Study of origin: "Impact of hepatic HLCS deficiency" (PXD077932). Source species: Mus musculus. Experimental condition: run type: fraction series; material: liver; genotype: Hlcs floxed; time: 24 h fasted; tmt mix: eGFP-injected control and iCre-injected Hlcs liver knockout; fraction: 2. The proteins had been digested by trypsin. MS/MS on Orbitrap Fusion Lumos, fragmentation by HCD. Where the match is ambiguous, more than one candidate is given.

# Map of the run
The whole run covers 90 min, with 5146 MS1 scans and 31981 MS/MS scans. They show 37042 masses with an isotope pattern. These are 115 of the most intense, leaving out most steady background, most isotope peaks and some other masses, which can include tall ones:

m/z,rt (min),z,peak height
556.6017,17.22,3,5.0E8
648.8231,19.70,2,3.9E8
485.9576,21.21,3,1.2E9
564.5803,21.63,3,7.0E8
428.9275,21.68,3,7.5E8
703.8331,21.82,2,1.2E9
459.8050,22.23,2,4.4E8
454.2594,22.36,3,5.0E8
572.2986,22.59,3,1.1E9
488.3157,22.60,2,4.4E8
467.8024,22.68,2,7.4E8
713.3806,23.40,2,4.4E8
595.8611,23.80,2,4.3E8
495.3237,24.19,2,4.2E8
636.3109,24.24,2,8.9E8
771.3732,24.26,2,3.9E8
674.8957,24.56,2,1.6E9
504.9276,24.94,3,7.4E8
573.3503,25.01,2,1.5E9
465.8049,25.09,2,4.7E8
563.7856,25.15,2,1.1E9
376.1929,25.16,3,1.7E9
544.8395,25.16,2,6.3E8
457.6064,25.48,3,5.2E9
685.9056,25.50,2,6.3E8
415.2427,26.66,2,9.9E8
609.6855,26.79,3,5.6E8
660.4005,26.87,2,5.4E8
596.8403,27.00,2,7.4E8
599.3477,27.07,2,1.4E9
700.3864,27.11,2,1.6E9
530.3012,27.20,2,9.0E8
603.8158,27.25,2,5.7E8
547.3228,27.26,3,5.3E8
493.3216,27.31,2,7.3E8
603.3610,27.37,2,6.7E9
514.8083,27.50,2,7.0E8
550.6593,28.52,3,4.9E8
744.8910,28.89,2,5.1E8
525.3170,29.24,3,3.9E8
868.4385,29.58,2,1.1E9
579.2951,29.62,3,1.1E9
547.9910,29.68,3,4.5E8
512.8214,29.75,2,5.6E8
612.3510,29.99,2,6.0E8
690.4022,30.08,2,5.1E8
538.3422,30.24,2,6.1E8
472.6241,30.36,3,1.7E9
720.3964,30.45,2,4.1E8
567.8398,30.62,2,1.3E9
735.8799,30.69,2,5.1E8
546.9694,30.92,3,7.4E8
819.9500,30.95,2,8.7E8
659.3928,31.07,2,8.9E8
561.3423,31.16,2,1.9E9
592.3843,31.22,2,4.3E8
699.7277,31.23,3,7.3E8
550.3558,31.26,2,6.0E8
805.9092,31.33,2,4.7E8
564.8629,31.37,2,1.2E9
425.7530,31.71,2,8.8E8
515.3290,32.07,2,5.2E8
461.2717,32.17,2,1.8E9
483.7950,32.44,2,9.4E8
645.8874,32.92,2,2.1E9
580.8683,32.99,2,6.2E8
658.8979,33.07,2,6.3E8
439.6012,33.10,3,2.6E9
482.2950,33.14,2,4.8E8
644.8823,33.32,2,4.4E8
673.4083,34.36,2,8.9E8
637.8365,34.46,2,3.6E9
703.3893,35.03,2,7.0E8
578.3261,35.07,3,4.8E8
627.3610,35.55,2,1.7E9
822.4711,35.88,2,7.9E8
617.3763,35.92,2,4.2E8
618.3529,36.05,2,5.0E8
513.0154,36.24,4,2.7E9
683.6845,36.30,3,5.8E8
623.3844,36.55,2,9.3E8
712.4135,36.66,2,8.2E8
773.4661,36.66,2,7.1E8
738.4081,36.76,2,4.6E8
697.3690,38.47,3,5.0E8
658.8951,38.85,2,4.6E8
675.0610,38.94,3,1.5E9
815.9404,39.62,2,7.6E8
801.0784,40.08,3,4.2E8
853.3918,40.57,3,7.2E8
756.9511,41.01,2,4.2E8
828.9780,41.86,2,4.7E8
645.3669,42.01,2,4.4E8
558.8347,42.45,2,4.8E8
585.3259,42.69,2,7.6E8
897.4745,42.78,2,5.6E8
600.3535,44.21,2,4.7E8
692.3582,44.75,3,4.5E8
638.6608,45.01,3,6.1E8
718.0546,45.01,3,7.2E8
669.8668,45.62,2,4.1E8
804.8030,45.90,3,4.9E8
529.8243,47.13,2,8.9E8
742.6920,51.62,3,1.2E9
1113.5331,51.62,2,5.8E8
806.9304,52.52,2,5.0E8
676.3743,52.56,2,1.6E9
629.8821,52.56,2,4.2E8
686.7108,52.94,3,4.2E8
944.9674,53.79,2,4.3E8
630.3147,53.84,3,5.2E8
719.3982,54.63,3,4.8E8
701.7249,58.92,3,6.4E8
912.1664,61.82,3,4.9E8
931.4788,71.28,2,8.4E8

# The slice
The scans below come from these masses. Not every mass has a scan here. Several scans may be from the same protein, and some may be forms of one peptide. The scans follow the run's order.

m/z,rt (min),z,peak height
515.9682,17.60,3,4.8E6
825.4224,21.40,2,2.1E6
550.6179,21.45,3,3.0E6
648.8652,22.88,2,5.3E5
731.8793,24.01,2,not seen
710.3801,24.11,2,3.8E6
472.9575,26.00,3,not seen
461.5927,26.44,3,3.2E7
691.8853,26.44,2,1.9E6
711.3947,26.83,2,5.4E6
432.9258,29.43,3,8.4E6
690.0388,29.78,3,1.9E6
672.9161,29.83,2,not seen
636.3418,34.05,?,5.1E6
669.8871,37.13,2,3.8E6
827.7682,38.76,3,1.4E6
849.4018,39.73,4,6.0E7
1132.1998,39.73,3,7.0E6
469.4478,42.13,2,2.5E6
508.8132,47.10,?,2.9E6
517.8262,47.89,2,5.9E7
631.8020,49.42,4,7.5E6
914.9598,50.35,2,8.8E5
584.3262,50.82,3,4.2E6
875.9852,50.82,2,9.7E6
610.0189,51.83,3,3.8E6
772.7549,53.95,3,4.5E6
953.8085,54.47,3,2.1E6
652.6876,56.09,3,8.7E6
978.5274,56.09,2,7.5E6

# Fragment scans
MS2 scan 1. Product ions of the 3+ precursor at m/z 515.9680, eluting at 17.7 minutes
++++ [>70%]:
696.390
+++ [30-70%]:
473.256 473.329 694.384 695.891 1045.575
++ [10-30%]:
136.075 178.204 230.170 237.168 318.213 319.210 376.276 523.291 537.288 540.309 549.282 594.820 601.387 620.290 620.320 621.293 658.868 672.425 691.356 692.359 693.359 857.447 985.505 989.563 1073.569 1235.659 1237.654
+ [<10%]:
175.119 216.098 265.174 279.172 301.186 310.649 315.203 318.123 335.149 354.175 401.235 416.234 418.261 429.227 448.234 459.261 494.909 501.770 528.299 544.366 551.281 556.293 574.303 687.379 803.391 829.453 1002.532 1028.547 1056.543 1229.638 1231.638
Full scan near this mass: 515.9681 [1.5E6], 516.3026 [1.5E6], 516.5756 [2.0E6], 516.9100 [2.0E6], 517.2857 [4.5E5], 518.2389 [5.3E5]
Peptide: [TMT6plex]-GNRPGYAGAPK[TMT6plex] - almost certain
Protein: Lupus La protein homolog (Ssb, P32067)
Assigned peaks:
mz,ion
136.075,Imm-Y
230.170,intact tag
237.168,y_2++
279.172,b_3++
376.276,y_1
401.235,b_2
429.227,b_6-NH3++
473.256,b_7++
473.329,y_2
501.770,b_8++
537.288,b_9++
540.309,b_3-NH3
544.366,y_3
601.387,y_4
672.425,y_5
694.384,b_5-NH3
857.447,b_6-NH3
985.505,b_8-NH3
989.563,y_8
1002.532,b_8
1045.575,a_9
1056.543,b_9-NH3
1073.569,b_9

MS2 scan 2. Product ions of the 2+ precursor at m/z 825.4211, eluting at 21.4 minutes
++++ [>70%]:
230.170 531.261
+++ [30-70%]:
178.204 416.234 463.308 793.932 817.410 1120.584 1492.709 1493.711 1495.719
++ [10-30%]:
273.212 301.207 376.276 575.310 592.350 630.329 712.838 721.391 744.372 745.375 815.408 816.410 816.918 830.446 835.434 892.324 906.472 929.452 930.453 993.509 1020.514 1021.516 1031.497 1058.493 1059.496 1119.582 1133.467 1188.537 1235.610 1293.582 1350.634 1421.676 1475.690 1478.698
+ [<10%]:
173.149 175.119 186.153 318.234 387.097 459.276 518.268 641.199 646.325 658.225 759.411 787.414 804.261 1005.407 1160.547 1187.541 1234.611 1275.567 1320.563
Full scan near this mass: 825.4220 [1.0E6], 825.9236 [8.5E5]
Peptide: [TMT6plex]-ADDVNANEESK[TMT6plex] - almost certain
Protein: Lymphatic vessel endothelial hyaluronic acid receptor 1 (Lyve1, Q8BHC0)
Assigned peaks:
mz,ion
230.170,intact tag
273.212,a_1
301.207,b_1
376.276,y_1
416.234,b_2
463.308,y_2
531.261,b_3
592.350,y_3
630.329,b_4
721.391,y_4
744.372,b_5
787.414,a_6
815.408,b_6
816.410,parent-H2O++
816.918,parent-H2O++ iso1
835.434,y_5
906.472,y_6
929.452,b_7
930.453,b_7 iso1
1020.514,y_7
1058.493,b_8
1059.496,b_8 iso1
1119.582,y_8
1187.541,b_9
1234.611,y_9

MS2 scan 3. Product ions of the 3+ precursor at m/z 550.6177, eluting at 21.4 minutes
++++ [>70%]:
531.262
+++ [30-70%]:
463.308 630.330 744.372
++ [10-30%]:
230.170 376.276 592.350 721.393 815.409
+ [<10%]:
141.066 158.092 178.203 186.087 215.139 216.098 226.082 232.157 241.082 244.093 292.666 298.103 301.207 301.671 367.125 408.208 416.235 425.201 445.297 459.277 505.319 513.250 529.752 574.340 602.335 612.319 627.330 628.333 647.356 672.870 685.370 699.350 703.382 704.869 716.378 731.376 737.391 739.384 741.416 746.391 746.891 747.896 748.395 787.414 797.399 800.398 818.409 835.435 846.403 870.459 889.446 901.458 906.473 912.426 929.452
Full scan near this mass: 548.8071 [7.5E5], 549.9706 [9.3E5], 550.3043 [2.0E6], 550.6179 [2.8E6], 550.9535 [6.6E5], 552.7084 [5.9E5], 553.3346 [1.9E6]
Same neutral mass as scan 2, at another charge and at about the same time. Recurring here: scan 2's b_6, b_7, y_1, y_2, y_3, y_4, y_5 and y_6.
Peptide: [TMT6plex]-ADDVNANEESK[TMT6plex] - almost certain
Protein: Lymphatic vessel endothelial hyaluronic acid receptor 1 (Lyve1, Q8BHC0)
Assigned peaks:
mz,ion
158.092,NA-CO internal
186.087,NA internal
216.098,NE-CO internal
226.082,NE-H2O internal
230.170,intact tag
232.157,y_2++
244.093,NE internal
301.207,b_1
376.276,y_1
416.235,b_2
445.297,y_2-H2O
463.308,y_2
513.250,b_3-H2O
531.262,b_3
574.340,y_3-H2O
592.350,y_3
602.335,a_4
612.319,b_4-H2O
630.330,b_4
703.382,y_4-H2O
716.378,a_5
721.393,y_4
744.372,b_5
787.414,a_6
797.399,b_6-H2O
815.409,b_6
818.409,y_5-NH3
835.435,y_5
889.446,y_6-NH3
901.458,a_7
906.473,y_6
912.426,b_7-NH3
929.452,b_7

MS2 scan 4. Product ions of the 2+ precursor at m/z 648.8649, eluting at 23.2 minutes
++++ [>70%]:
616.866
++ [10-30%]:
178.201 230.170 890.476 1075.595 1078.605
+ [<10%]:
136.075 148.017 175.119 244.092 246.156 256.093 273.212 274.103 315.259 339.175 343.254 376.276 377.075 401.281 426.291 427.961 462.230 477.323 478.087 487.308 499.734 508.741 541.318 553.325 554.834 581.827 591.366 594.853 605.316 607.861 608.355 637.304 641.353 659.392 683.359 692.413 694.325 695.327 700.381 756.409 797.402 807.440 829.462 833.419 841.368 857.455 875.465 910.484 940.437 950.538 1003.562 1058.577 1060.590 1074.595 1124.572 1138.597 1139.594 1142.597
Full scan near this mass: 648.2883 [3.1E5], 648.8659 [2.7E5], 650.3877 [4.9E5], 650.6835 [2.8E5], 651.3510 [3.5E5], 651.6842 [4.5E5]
Peptide: [TMT6plex]-LM[Oxidation]DTNTK[TMT6plex] - highly likely
Protein: Serine/threonine-protein kinase mTOR (Mtor, Q9JLN9)
Assigned peaks:
mz,ion
230.170,intact tag
315.259,a_1
343.254,b_1
376.276,y_1
426.291,b_2-CH4SO
477.323,y_2
541.318,b_3-CH4SO
591.366,y_3
605.316,b_3
616.866,parent-CH4SO++
692.413,y_4
756.409,b_5-CH4SO
807.440,y_5
857.455,b_6-CH4SO
890.476,y_6-CH4SO

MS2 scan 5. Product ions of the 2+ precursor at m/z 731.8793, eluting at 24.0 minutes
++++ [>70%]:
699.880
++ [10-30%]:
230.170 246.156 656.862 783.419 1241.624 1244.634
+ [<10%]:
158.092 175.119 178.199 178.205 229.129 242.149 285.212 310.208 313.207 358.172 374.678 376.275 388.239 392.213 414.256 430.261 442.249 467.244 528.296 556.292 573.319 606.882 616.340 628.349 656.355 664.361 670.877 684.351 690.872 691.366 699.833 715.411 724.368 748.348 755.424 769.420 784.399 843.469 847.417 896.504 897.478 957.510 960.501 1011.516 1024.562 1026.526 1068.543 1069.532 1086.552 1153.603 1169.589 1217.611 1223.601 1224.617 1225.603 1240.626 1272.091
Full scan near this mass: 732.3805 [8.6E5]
Peptide: [TMT6plex]-M[Oxidation]ENQVLQEAR - almost certain
Protein: Brefeldin A-inhibited guanine nucleotide-exchange protein 2 (Arfgef2, A2A5R2)
Assigned peaks:
mz,ion
158.092,y_1-NH3
175.119,y_1
229.129,y_2-NH3
230.170,intact tag
246.156,y_2
358.172,y_3-NH3
442.249,b_2-CH4SO
556.292,b_3-CH4SO
616.340,y_5
684.351,b_4-CH4SO
699.880,parent-CH4SO++
715.411,y_6
748.348,b_4
783.419,b_5-CH4SO
843.469,y_7
847.417,b_5
896.504,b_6-CH4SO
957.510,y_8
960.501,b_6
1024.562,b_7-CH4SO
1068.543,y_9-H2O
1069.532,y_9-NH3
1086.552,y_9
1153.603,b_8-CH4SO
1217.611,b_8

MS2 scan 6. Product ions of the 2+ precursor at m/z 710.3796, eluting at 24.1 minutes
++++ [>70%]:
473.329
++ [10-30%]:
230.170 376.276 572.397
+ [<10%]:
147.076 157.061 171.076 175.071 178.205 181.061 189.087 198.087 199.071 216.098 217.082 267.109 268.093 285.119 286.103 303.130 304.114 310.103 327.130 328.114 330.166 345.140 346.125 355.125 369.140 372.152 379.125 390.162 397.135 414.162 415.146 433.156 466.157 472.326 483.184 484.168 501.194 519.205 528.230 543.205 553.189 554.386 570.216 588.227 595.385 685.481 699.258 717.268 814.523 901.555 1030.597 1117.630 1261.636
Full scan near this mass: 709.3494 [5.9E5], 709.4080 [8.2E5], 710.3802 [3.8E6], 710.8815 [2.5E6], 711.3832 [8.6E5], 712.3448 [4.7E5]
Peptide: SSQSESEIVPK[TMT6plex] - almost certain
Protein: HBS1-like protein (Hbs1l, Q69ZS7)
Assigned peaks:
mz,ion
147.076,a_2
157.061,b_2-H2O
175.071,b_2
189.087,SE-CO internal
198.087,SQ-H2O internal
199.071,SE-H2O internal
216.098,SQ internal
217.082,SE internal
230.170,intact tag
285.119,b_3-H2O
286.103,b_3-NH3
303.130,b_3
304.114,SES internal
327.130,QSE-H2O internal
328.114,ESE-H2O internal
330.166,SEI internal
345.140,QSE internal
346.125,ESE internal
372.152,b_4-H2O
376.276,y_1
390.162,b_4
433.156,SESE internal
473.329,y_2
501.194,b_5-H2O
519.205,b_5
554.386,y_3-H2O
572.397,y_3
588.227,b_6-H2O
685.481,y_4
717.268,b_7-H2O
814.523,y_5
901.555,y_6
1030.597,y_7
1117.630,y_8

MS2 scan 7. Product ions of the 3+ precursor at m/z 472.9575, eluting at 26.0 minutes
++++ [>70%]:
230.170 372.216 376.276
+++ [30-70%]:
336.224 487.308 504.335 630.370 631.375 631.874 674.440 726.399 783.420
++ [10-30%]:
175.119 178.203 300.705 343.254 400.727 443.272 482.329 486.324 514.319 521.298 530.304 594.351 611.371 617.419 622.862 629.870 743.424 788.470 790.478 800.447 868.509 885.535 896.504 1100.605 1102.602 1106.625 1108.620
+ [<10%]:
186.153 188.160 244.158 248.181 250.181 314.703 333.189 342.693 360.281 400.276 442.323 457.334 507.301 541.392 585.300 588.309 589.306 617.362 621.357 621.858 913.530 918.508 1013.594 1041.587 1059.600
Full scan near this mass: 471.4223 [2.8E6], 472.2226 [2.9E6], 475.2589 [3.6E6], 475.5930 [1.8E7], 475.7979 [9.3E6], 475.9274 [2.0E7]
Peptide: [TMT6plex]-LREDGIQK[TMT6plex] - almost certain
Protein: AH receptor-interacting protein (Aip, O08915)
Assigned peaks:
mz,ion
230.170,intact tag
244.158,y_2-NH3++
250.181,b_2++
314.703,b_3++
343.254,b_1
372.216,b_4++
376.276,y_1
400.727,b_5++
482.329,b_2-NH3
486.324,y_2-H2O
487.308,y_2-NH3
504.335,y_2
521.298,b_7++
611.371,b_3-NH3
617.419,y_3
674.440,y_4
726.399,b_4-NH3
743.424,b_4
783.420,b_5-NH3
800.447,b_5
885.535,a_6
896.504,b_6-NH3
913.530,b_6
918.508,y_6
1013.594,a_7
1041.587,b_7

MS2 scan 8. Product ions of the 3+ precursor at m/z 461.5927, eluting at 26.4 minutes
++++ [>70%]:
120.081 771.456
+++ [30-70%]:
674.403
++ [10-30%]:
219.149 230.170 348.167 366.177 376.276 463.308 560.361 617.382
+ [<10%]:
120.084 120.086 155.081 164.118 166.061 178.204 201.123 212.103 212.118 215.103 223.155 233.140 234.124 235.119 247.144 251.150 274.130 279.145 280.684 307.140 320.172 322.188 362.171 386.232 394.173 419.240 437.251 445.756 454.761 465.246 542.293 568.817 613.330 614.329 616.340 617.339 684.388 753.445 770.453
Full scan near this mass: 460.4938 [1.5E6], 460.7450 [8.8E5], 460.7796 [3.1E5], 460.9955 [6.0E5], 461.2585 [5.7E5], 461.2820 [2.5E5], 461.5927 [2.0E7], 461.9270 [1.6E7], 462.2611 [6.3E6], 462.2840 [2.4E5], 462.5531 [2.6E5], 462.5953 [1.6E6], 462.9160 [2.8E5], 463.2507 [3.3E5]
Peptide: FVDLHPGGPSK[TMT6plex] - almost certain
Protein: Sulfite oxidase, mitochondrial (Suox, Q8R086)
Assigned peaks:
mz,ion
120.081,Imm-F
155.081,PG internal
212.103,PGG internal
215.103,VD internal
219.149,a_2
223.155,y_2-H2O++
230.170,intact tag
235.119,HP internal
247.144,b_2
251.150,LH internal
280.684,y_3++
362.171,b_3
366.177,DLH internal
376.276,y_1
386.232,y_6++
445.756,y_7-H2O++
454.761,y_7++
463.308,y_2
465.246,VDLH internal
560.361,y_3
568.817,y_9++
617.382,y_4
674.403,y_5
753.445,y_6-H2O
771.456,y_6

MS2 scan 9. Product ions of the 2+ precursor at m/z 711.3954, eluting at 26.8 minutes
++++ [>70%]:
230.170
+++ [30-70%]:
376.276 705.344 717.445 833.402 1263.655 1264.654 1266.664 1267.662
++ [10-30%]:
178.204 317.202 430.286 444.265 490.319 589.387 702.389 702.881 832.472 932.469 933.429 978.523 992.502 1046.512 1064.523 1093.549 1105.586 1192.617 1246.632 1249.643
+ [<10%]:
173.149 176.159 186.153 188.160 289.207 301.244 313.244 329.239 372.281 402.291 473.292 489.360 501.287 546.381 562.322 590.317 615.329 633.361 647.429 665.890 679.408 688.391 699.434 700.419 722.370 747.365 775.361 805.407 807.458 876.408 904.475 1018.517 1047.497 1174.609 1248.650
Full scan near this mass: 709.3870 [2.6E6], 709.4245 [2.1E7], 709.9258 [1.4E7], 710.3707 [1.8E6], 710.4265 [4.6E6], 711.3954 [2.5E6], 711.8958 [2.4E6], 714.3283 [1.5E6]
Peptide: [TMT6plex]-VDGNC[Carbamidomethyl]TGIK[TMT6plex] - almost certain
Protein: Alpha-amylase 1 (Amy1, P00687)
Assigned peaks:
mz,ion
230.170,intact tag
301.244,a_1
329.239,b_1
376.276,y_1
444.265,b_2
473.292,a_3
489.360,y_2
501.287,b_3
546.381,y_3
615.329,b_4
647.429,y_4
702.389,parent-H2O++
702.881,parent-NH3++
747.365,a_5
775.361,b_5
807.458,y_5
876.408,b_6
904.475,y_6-NH3
933.429,b_7
978.523,y_7
1018.517,a_8
1046.512,b_8
1093.549,y_8
Further peaks fit a co-eluting peptide: [TMT6plex]-SIC[Carbamidomethyl]DQVNK[TMT6plex] [z=2] - b_2 430.286, y_2 490.319, y_3 589.387, b_3 590.317, b_4 705.344, y_4 717.445, y_5 832.472, b_5 833.402, b_6 932.469, y_6 992.502, y_7 1105.586

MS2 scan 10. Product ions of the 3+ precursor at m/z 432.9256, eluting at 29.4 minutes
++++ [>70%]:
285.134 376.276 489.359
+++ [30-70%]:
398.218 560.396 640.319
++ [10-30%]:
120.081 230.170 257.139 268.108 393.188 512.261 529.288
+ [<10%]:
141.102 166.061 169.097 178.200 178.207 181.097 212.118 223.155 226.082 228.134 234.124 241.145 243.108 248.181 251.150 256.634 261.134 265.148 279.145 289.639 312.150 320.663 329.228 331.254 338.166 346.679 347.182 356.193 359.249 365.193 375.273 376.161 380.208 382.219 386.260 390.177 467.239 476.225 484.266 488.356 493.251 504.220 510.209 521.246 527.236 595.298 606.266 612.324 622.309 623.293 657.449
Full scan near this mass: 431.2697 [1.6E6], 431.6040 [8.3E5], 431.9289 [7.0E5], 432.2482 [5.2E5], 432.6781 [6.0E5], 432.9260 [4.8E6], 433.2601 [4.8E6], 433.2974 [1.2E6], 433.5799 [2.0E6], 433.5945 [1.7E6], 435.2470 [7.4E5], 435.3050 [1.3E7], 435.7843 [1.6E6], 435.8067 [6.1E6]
Peptide: FHINQPALK[TMT6plex] - almost certain
Protein: Outer mitochondrial transmembrane helix translocase (Atad1, Q9D5T0)
Assigned peaks:
mz,ion
120.081,Imm-F
141.102,PA-CO internal
169.097,PA internal
223.155,HI-CO internal
228.134,IN internal
230.170,intact tag
243.108,NQ internal
251.150,HI internal
256.634,b_4++
257.139,a_2
285.134,b_2
312.150,b_5-NH3++
320.663,b_5++
329.228,y_4++
356.193,INQ internal
359.249,y_1-NH3
365.193,HIN internal
376.276,y_1
380.208,b_3-H2O
398.218,b_3
484.266,a_4
489.359,y_2
493.251,HINQ internal
512.261,b_4
560.396,y_3
612.324,a_5
622.309,b_5-H2O
623.293,b_5-NH3
640.319,b_5
657.449,y_4

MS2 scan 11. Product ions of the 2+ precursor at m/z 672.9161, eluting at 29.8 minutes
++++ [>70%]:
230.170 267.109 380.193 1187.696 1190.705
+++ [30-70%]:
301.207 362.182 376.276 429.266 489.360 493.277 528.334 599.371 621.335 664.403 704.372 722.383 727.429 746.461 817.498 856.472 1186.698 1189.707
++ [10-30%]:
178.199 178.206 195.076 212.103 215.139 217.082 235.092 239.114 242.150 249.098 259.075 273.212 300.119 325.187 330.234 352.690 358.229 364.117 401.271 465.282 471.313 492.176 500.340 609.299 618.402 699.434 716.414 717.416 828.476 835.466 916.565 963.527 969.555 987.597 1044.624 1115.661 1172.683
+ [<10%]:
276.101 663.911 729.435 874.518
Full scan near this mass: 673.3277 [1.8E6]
Peptide: [TMT6plex]-AQVAQELK[TMT6plex] - almost certain
Protein: Mitochondrial ubiquitin ligase activator of NFKB 1 (Mul1, Q8VCM5)
Assigned peaks:
mz,ion
230.170,intact tag
273.212,a_1
301.207,b_1
376.276,y_1
401.271,a_2
429.266,b_2
489.360,y_2
500.340,a_3
528.334,b_3
599.371,b_4
618.402,y_3
663.911,parent-H2O++
664.403,parent-NH3++
699.434,a_5
727.429,b_5
729.435,y_4-NH3
746.461,y_4
817.498,y_5
828.476,a_6
856.472,b_6
916.565,y_6
969.555,b_7
1044.624,y_7

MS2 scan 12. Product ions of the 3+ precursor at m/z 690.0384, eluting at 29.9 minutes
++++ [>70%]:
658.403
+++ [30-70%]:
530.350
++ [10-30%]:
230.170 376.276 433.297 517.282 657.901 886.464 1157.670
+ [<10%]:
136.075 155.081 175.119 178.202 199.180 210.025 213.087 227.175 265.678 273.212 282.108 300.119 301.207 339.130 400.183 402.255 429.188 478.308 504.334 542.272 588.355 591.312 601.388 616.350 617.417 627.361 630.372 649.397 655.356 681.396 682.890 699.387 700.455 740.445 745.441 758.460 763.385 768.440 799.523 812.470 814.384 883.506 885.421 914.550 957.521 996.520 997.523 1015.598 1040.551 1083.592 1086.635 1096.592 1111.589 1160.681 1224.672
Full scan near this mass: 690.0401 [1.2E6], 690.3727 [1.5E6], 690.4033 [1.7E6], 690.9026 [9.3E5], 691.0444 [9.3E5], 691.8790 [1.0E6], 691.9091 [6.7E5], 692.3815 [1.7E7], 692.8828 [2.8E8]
Peptide: LIAYGHITGNAPDSGAPGK[TMT6plex] - almost certain
Protein: Brefeldin A-inhibited guanine nucleotide-exchange protein 2 (Arfgef2, A2A5R2)
Assigned peaks:
mz,ion
136.075,Imm-Y
155.081,PG internal
199.180,a_2
213.087,PD internal
227.175,b_2
230.170,intact tag
265.678,y_3++
282.108,PDS-H2O internal
300.119,PDS internal
376.276,y_1
429.188,AYGH internal
433.297,y_2
530.350,y_3
591.312,y_11-H2O++
601.388,y_4
627.361,a_6
655.356,b_6
658.403,y_5
740.445,a_7
745.441,y_6
768.440,b_7
957.521,y_8
1040.551,b_10
1083.592,a_11
1111.589,b_11

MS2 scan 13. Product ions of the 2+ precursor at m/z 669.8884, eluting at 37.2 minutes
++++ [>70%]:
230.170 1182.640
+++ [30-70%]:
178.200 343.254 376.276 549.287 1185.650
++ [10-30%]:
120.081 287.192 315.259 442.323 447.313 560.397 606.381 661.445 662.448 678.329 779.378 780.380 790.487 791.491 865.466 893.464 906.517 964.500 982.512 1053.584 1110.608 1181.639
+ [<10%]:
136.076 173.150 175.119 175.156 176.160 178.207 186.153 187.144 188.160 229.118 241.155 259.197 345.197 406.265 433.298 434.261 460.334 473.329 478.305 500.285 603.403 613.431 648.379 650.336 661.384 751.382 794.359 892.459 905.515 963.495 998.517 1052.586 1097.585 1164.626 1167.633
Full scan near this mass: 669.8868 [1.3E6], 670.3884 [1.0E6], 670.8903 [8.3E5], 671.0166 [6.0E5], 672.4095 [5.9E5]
Peptide: [TMT6plex]-GFDETLAK[TMT6plex] - almost certain
Protein: Serine/threonine-protein kinase mTOR (Mtor, Q9JLN9)
Assigned peaks:
mz,ion
120.081,Imm-F
230.170,intact tag
259.197,a_1
287.192,b_1
376.276,y_1
406.265,a_2
434.261,b_2
447.313,y_2
549.287,b_3
560.397,y_3
650.336,a_4
661.445,y_4
678.329,b_4
751.382,a_5
779.378,b_5
790.487,y_5
892.459,b_6
905.515,y_6
963.495,b_7
1052.586,y_7

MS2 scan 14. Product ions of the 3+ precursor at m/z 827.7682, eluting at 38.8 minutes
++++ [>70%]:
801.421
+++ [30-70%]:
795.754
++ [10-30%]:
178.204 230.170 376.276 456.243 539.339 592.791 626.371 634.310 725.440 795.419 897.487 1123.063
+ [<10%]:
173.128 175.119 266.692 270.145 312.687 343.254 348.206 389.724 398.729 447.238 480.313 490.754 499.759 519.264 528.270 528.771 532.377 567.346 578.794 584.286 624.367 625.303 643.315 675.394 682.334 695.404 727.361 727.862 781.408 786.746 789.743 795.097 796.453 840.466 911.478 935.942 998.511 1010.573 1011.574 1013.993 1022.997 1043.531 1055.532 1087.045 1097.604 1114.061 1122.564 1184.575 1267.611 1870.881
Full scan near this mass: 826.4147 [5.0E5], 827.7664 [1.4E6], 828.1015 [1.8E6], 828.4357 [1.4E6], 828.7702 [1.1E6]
Peptide: unassigned

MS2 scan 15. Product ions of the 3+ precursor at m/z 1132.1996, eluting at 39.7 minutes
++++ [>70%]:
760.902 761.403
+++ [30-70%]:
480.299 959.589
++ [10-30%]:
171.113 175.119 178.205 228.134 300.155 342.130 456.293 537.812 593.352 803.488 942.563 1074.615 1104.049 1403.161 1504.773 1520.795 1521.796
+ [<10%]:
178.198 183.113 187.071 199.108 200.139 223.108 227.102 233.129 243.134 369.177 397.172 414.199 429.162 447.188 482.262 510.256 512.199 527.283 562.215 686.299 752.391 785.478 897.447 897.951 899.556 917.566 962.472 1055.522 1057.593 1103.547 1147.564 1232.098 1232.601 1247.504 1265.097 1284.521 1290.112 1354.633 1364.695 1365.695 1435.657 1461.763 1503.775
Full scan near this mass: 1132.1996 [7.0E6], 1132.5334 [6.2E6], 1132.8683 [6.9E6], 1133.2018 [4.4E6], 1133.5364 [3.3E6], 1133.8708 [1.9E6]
Peptide: IGELNPEDSM[Oxidation]SPSVEASDPYADDPIRHPALR - highly likely
Protein: Sulfite oxidase, mitochondrial (Suox, Q8R086)
Assigned peaks:
mz,ion
171.113,b_2
175.119,y_1
187.071,GE internal
199.108,PE-CO internal
200.139,LN-CO internal
227.102,PE internal
228.134,LN internal
243.134,EL internal
300.155,b_3
342.130,PED internal
414.199,GELN internal
429.162,PEDS internal
447.188,DPYA internal
456.293,y_4
480.299,y_8++
510.256,b_5-NH3
527.283,b_5
537.812,y_9++
562.215,PYADD internal
593.352,y_5
752.391,y_13-NH3++
760.902,y_13++
761.403,y_13++ iso1
897.447,y_16++
897.951,y_16++ iso1
942.563,y_8-NH3
959.589,y_8
1057.593,y_9-NH3
1074.615,y_9
1103.547,y_20++
1104.049,y_20++ iso1
1503.775,y_13-NH3
1504.773,y_13-NH3 iso1
1520.795,y_13
1521.796,y_13 iso1

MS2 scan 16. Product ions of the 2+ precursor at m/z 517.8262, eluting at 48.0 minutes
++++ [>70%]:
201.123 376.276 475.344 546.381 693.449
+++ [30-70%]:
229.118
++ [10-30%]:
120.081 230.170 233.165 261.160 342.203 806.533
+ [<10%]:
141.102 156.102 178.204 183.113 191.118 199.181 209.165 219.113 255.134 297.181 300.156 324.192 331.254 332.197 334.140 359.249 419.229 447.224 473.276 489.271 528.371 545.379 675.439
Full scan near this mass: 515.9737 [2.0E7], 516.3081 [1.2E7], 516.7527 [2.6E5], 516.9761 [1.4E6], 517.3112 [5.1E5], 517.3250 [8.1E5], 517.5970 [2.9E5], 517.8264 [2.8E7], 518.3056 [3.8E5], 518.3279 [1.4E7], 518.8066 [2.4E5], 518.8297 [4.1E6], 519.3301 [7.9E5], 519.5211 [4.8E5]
Peptide: [Acetyl]-LLSFGVK[TMT6plex] - less likely
Protein: Cationic amino acid transporter 2 (Slc7a2, P18581), if the peptide is right
Assigned peaks:
mz,ion
120.081,Imm-F
156.102,b_1
230.170,intact tag
359.249,y_1-NH3
376.276,y_1
475.344,y_2

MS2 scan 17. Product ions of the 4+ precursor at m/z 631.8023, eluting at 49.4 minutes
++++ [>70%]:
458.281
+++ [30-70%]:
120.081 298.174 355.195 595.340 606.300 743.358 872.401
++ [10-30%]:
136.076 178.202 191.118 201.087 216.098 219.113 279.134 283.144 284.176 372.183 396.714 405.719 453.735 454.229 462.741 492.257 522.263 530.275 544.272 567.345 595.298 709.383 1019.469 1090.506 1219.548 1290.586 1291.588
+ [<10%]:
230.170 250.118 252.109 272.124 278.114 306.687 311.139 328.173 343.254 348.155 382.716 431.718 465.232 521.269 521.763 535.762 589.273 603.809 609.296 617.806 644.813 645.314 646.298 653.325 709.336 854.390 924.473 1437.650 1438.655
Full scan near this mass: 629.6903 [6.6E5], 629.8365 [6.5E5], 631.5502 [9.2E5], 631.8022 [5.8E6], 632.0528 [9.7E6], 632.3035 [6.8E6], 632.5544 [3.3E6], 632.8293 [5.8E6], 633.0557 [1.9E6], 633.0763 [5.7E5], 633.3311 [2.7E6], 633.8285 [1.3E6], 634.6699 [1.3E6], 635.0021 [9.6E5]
Peptide: [TMT6plex]-LDHNTNYFAEAFEHNGRPY - almost certain
Protein: 1,4-alpha-glucan-branching enzyme (Gbe1, Q9D6Y9)
Assigned peaks:
mz,ion
120.081,Imm-F
136.076,Imm-Y
191.118,FA-CO internal
201.087,AE internal
216.098,NT internal
219.113,FA internal
230.170,intact tag
250.118,NY-CO internal
252.109,HN internal
272.124,AEA internal
278.114,NY internal
279.134,y_2
283.144,YF-CO internal
298.174,b_3++
311.139,YF internal
328.173,NGR internal
343.254,b_1
348.155,FAE internal
355.195,b_4++
372.183,y_6++
396.714,b_5-H2O++
405.719,b_5++
453.735,b_6-H2O++
454.229,b_6-NH3++
458.281,b_2
462.741,b_6++
465.232,HNGR internal
492.257,y_4
535.762,b_7-NH3++
544.272,b_7++
567.345,a_3
589.273,y_5-NH3
595.340,b_3
606.300,y_5
609.296,b_8-NH3++
617.806,b_8++
644.813,b_9-NH3++
645.314,b_9-NH3++ iso1
653.325,b_9++
709.336,b_10-NH3++
709.383,b_4
743.358,y_6
854.390,y_7-H2O
872.401,y_7
924.473,b_6
1019.469,y_8
1090.506,y_9
1219.548,y_10
1290.586,y_11
1291.588,y_11 iso1
1437.650,y_12
1438.655,y_12 iso1

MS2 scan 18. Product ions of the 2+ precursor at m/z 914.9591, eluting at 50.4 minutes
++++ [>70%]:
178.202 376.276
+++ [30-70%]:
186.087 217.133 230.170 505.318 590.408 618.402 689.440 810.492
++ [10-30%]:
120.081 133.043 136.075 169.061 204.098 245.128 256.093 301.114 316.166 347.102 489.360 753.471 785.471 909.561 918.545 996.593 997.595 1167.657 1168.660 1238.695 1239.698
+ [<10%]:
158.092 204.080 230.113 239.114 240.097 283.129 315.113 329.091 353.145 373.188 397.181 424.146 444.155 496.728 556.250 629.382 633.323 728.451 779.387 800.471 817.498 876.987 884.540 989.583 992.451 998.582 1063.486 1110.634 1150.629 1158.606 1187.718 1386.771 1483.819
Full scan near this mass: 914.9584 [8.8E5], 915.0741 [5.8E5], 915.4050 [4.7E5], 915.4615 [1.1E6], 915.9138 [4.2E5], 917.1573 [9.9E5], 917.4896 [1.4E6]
Peptide: [Acetyl]-SGC[Carbamidomethyl]PFAGNSVGYTLK[TMT6plex] - almost certain
Protein: Tryptophan 2,3-dioxygenase (Tdo2, P48776)
Assigned peaks:
mz,ion
120.081,Imm-F
133.043,Imm-C(cam)
136.075,Imm-Y
169.061,b_2-H2O
230.170,intact tag
315.113,GC[Carbamidomethyl]P internal
316.166,PFA internal
329.091,b_3-H2O
347.102,b_3
373.188,PFAG internal
376.276,y_1
444.155,b_4
489.360,y_2
590.408,y_3
753.471,y_4
810.492,y_5
909.561,y_6
996.593,y_7
997.595,y_7 iso1
1110.634,y_8
1150.629,y_9-NH3
1167.657,y_9
1238.695,y_10
1239.698,y_10 iso1

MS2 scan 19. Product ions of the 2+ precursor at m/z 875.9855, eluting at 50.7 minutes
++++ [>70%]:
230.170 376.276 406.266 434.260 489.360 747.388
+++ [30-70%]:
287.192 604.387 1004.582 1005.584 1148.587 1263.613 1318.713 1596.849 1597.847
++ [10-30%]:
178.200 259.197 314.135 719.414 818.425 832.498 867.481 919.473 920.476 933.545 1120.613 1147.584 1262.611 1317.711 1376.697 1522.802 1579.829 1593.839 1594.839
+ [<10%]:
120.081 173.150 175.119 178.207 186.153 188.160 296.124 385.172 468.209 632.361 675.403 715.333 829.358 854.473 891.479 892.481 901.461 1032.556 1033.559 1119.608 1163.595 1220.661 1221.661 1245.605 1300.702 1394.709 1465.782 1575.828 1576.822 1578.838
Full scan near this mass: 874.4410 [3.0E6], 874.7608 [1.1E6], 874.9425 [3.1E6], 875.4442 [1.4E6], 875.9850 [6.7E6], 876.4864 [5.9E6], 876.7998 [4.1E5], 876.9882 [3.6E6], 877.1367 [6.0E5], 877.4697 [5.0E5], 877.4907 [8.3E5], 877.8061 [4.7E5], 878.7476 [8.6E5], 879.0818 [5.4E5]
Peptide: [TMT6plex]-GFPTDATLDDIK[TMT6plex] - almost certain
Protein: Lupus La protein homolog (Ssb, P32067)
Assigned peaks:
mz,ion
120.081,Imm-F
230.170,intact tag
259.197,a_1
287.192,b_1
296.124,PTD-H2O internal
314.135,PTD internal
376.276,y_1
385.172,PTDA internal
406.266,a_2
434.260,b_2
489.360,y_2
604.387,y_3
632.361,b_4
719.414,y_4
747.388,b_5
818.425,b_6
832.498,y_5
891.479,a_7
892.481,a_7 iso1
901.461,b_7-H2O
919.473,b_7
920.476,b_7 iso1
933.545,y_6
1004.582,y_7
1005.584,y_7 iso1
1032.556,b_8
1033.559,b_8 iso1
1119.608,y_8
1147.584,b_9
1220.661,y_9
1262.611,b_10
1317.711,y_10

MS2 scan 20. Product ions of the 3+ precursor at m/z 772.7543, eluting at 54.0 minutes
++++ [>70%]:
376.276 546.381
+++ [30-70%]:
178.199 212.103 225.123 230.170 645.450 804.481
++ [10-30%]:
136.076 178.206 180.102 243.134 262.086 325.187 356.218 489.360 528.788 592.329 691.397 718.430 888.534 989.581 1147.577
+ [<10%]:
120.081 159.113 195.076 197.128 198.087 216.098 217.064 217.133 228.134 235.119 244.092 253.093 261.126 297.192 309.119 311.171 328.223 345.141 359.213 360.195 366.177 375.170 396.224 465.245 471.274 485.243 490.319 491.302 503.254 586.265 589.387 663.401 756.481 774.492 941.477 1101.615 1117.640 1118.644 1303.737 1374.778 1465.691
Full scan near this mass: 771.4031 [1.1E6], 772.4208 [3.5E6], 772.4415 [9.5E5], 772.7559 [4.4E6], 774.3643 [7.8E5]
Peptide: [TMT6plex]-FSQVLHDIGENEGGIDK[TMT6plex] - highly likely
Protein: 1,4-alpha-glucan-branching enzyme (Gbe1, Q9D6Y9)
Assigned peaks:
mz,ion
120.081,Imm-F
228.134,GGI internal
230.170,intact tag
244.092,EGG internal
366.177,LHD internal
376.276,y_1
465.245,VLHD internal
471.274,b_6++
491.302,y_2
528.788,b_7++
592.329,b_3
663.401,a_4
691.397,b_4
718.430,y_5
804.481,b_5
1147.577,y_9

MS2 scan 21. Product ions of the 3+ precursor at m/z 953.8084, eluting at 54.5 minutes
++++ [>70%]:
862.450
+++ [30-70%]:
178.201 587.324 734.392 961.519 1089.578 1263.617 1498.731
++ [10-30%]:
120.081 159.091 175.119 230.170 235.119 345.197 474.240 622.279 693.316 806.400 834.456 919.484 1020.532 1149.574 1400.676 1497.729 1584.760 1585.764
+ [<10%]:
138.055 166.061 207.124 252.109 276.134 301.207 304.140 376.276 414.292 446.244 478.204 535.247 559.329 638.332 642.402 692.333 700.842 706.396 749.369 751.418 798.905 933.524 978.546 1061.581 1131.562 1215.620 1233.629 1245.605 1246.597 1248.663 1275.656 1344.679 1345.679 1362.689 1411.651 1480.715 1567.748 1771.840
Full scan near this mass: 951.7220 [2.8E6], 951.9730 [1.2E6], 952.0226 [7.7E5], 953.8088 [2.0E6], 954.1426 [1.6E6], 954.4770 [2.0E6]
Peptide: [TMT6plex]-DEIFQVQWSPHNETILASSGTDR - almost certain
Protein: Histone-binding protein RBBP4 (Rbbp4, Q60972)
Assigned peaks:
mz,ion
120.081,Imm-F
159.091,Imm-W
175.119,y_1
207.124,PH-CO internal
230.170,intact tag
235.119,PH internal
252.109,HN internal
276.134,FQ internal
345.197,b_1
446.244,a_2
474.240,b_2
478.204,PHNE internal
535.247,y_5
559.329,a_3
587.324,b_3
622.279,y_6
692.333,y_13-NH3++
693.316,y_7
700.842,y_13++
706.396,a_4
734.392,b_4
749.369,y_14++
798.905,b_11++
806.400,y_8
834.456,a_5
862.450,b_5
919.484,y_9
933.524,a_6
961.519,b_6
1020.532,y_10
1061.581,a_7
1089.578,b_7
1131.562,y_11-H2O
1149.574,y_11
1245.605,y_12-H2O
1246.597,y_12-NH3
1263.617,y_12
1275.656,b_8
1344.679,b_9-H2O
1345.679,b_9-H2O iso1
1362.689,b_9
1400.676,y_13
1480.715,y_14-NH3
1497.729,y_14
1498.731,y_14 iso1
1567.748,y_15-NH3
1584.760,y_15
1585.764,y_15 iso1

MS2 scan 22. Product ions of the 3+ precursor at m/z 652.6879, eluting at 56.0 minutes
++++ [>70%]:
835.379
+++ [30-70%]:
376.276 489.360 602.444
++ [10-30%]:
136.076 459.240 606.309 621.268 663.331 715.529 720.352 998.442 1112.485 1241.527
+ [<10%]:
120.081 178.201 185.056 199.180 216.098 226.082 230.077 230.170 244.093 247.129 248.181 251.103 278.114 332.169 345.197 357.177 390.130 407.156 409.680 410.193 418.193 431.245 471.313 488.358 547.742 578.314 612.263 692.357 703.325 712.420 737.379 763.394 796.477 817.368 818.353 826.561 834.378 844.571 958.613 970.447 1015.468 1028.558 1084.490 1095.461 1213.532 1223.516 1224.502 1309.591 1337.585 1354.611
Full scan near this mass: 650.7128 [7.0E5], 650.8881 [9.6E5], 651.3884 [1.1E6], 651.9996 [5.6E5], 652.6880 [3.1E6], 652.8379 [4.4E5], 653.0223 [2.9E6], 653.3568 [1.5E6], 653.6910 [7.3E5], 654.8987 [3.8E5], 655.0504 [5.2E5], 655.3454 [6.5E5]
Peptide: [TMT6plex]-DNFGGDYNELLLK[TMT6plex] - almost certain
Protein: Tryptophan 2,3-dioxygenase (Tdo2, P48776)
Assigned peaks:
mz,ion
120.081,Imm-F
136.076,Imm-Y
216.098,NE-CO internal
226.082,NE-H2O internal
230.077,GGD internal
230.170,intact tag
244.093,NE internal
278.114,YN internal
345.197,b_1
357.177,NEL internal
376.276,y_1
407.156,YNE internal
431.245,a_2
459.240,b_2
489.360,y_2
578.314,a_3
602.444,y_3
606.309,b_3
663.331,b_4
692.357,a_5
703.325,b_5-NH3
715.529,y_4
720.352,b_5
817.368,b_6-H2O
818.353,b_6-NH3
826.561,y_5-H2O
835.379,b_6
844.571,y_5
958.613,y_6
970.447,a_7
998.442,b_7
1084.490,a_8
1095.461,b_8-NH3
1112.485,b_8
1213.532,a_9
1223.516,b_9-H2O
1224.502,b_9-NH3
1241.527,b_9
1337.585,b_10-NH3
1354.611,b_10

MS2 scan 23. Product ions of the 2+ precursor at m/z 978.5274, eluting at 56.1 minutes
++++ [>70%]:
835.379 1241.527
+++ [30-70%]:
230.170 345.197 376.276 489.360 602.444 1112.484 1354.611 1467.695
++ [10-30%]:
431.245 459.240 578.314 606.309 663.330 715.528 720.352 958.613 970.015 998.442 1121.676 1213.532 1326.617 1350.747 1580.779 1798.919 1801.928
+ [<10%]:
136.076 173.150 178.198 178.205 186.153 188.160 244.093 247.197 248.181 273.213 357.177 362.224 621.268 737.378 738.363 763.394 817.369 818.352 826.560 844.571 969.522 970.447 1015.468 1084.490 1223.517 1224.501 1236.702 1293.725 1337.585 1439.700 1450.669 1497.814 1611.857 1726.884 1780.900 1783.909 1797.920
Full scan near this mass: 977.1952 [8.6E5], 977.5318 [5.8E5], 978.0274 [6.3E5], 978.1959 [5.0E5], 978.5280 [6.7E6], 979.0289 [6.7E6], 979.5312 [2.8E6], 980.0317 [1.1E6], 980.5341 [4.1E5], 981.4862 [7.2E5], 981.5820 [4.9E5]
The same neutral mass as scan 22, in a different charge state and at about the same time. Shared peaks include that scan's b_9, b_10, y_1, y_2, y_3, y_4, y_5 and y_6.
Peptide: [TMT6plex]-DNFGGDYNELLLK[TMT6plex] - almost certain
Protein: Tryptophan 2,3-dioxygenase (Tdo2, P48776)
Assigned peaks:
mz,ion
136.076,Imm-Y
230.170,intact tag
244.093,NE internal
345.197,b_1
357.177,NEL internal
376.276,y_1
431.245,a_2
459.240,b_2
489.360,y_2
578.314,a_3
602.444,y_3
606.309,b_3
663.330,b_4
715.528,y_4
720.352,b_5
817.369,b_6-H2O
818.352,b_6-NH3
826.560,y_5-H2O
835.379,b_6
844.571,y_5
958.613,y_6
969.522,parent-H2O++
970.015,parent-NH3++
970.447,a_7
998.442,b_7
1084.490,a_8
1112.484,b_8
1121.676,y_7
1213.532,a_9
1223.517,b_9-H2O
1224.501,b_9-NH3
1236.702,y_8
1241.527,b_9
1293.725,y_9
1326.617,a_10
1337.585,b_10-NH3
1350.747,y_10
1354.611,b_10
1439.700,a_11
1450.669,b_11-NH3
1467.695,b_11
1497.814,y_11
1580.779,b_12
1611.857,y_12

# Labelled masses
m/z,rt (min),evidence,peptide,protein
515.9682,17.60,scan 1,[TMT6plex]-GNRPGYAGAPK[TMT6plex],Ssb
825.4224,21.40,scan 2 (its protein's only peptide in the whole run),[TMT6plex]-ADDVNANEESK[TMT6plex],Lyve1 (rests on one peptide)
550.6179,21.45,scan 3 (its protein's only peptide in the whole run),[TMT6plex]-ADDVNANEESK[TMT6plex],Lyve1 (rests on one peptide)
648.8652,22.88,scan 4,[TMT6plex]-LM[Oxidation]DTNTK[TMT6plex],Mtor
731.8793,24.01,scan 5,[TMT6plex]-M[Oxidation]ENQVLQEAR,Arfgef2
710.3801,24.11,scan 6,SSQSESEIVPK[TMT6plex],Hbs1l
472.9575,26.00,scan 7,[TMT6plex]-LREDGIQK[TMT6plex],Aip
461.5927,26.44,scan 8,FVDLHPGGPSK[TMT6plex],Suox
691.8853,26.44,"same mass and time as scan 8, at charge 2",FVDLHPGGPSK[TMT6plex],Suox
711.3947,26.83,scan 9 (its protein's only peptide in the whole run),[TMT6plex]-VDGNC[Carbamidomethyl]TGIK[TMT6plex],Amy1 (rests on one peptide)
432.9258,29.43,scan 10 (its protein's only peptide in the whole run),FHINQPALK[TMT6plex],Atad1 (rests on one peptide)
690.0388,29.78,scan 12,LIAYGHITGNAPDSGAPGK[TMT6plex],Arfgef2
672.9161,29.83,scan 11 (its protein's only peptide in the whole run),[TMT6plex]-AQVAQELK[TMT6plex],Mul1 (rests on one peptide)
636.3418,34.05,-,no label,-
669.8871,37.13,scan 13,[TMT6plex]-GFDETLAK[TMT6plex],Mtor
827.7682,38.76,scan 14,no label,-
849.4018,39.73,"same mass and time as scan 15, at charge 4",IGELNPEDSM[Oxidation]SPSVEASDPYADDPIRHPALR,Suox
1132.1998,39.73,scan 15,IGELNPEDSM[Oxidation]SPSVEASDPYADDPIRHPALR,Suox
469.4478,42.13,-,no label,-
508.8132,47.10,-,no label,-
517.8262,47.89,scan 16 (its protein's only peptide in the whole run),[Acetyl]-LLSFGVK[TMT6plex] (only a guess),"Slc7a2, if the peptide is right (rests on one peptide)"
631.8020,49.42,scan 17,[TMT6plex]-LDHNTNYFAEAFEHNGRPY,Gbe1
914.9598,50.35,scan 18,[Acetyl]-SGC[Carbamidomethyl]PFAGNSVGYTLK[TMT6plex],Tdo2
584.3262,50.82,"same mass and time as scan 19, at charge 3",[TMT6plex]-GFPTDATLDDIK[TMT6plex],Ssb
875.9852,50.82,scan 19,[TMT6plex]-GFPTDATLDDIK[TMT6plex],Ssb
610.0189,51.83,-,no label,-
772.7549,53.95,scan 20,[TMT6plex]-FSQVLHDIGENEGGIDK[TMT6plex],Gbe1
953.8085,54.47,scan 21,[TMT6plex]-DEIFQVQWSPHNETILASSGTDR,Rbbp4
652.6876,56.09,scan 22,[TMT6plex]-DNFGGDYNELLLK[TMT6plex],Tdo2
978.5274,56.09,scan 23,[TMT6plex]-DNFGGDYNELLLK[TMT6plex],Tdo2

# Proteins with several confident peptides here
- Scans 1 and 19: 2 peptides of Lupus La protein homolog (Ssb, P32067). These scans cover residues 117-128 and 357-367 of its 415 residues.
- Scans 4 and 13: 2 peptides of Serine/threonine-protein kinase mTOR (Mtor, Q9JLN9). These scans cover residues 244-251 and 2431-2437 of its 2549 residues.
- Scans 5 and 12: 2 peptides of Brefeldin A-inhibited guanine nucleotide-exchange protein 2 (Arfgef2, A2A5R2). These scans cover residues 94-112 and 197-206 of its 1792 residues.
- Scans 8 and 15: 2 peptides of Sulfite oxidase, mitochondrial (Suox, Q8R086). These scans cover residues 115-125 and 158-188 of its 546 residues.
- Scans 17 and 20: 2 peptides of 1,4-alpha-glucan-branching enzyme (Gbe1, Q9D6Y9). These scans cover residues 52-68 and 663-681 of its 702 residues.
- Scans 18, 22 and 23: 2 peptides of Tryptophan 2,3-dioxygenase (Tdo2, P48776). These scans cover residues 2-16 and 182-194 of its 406 residues.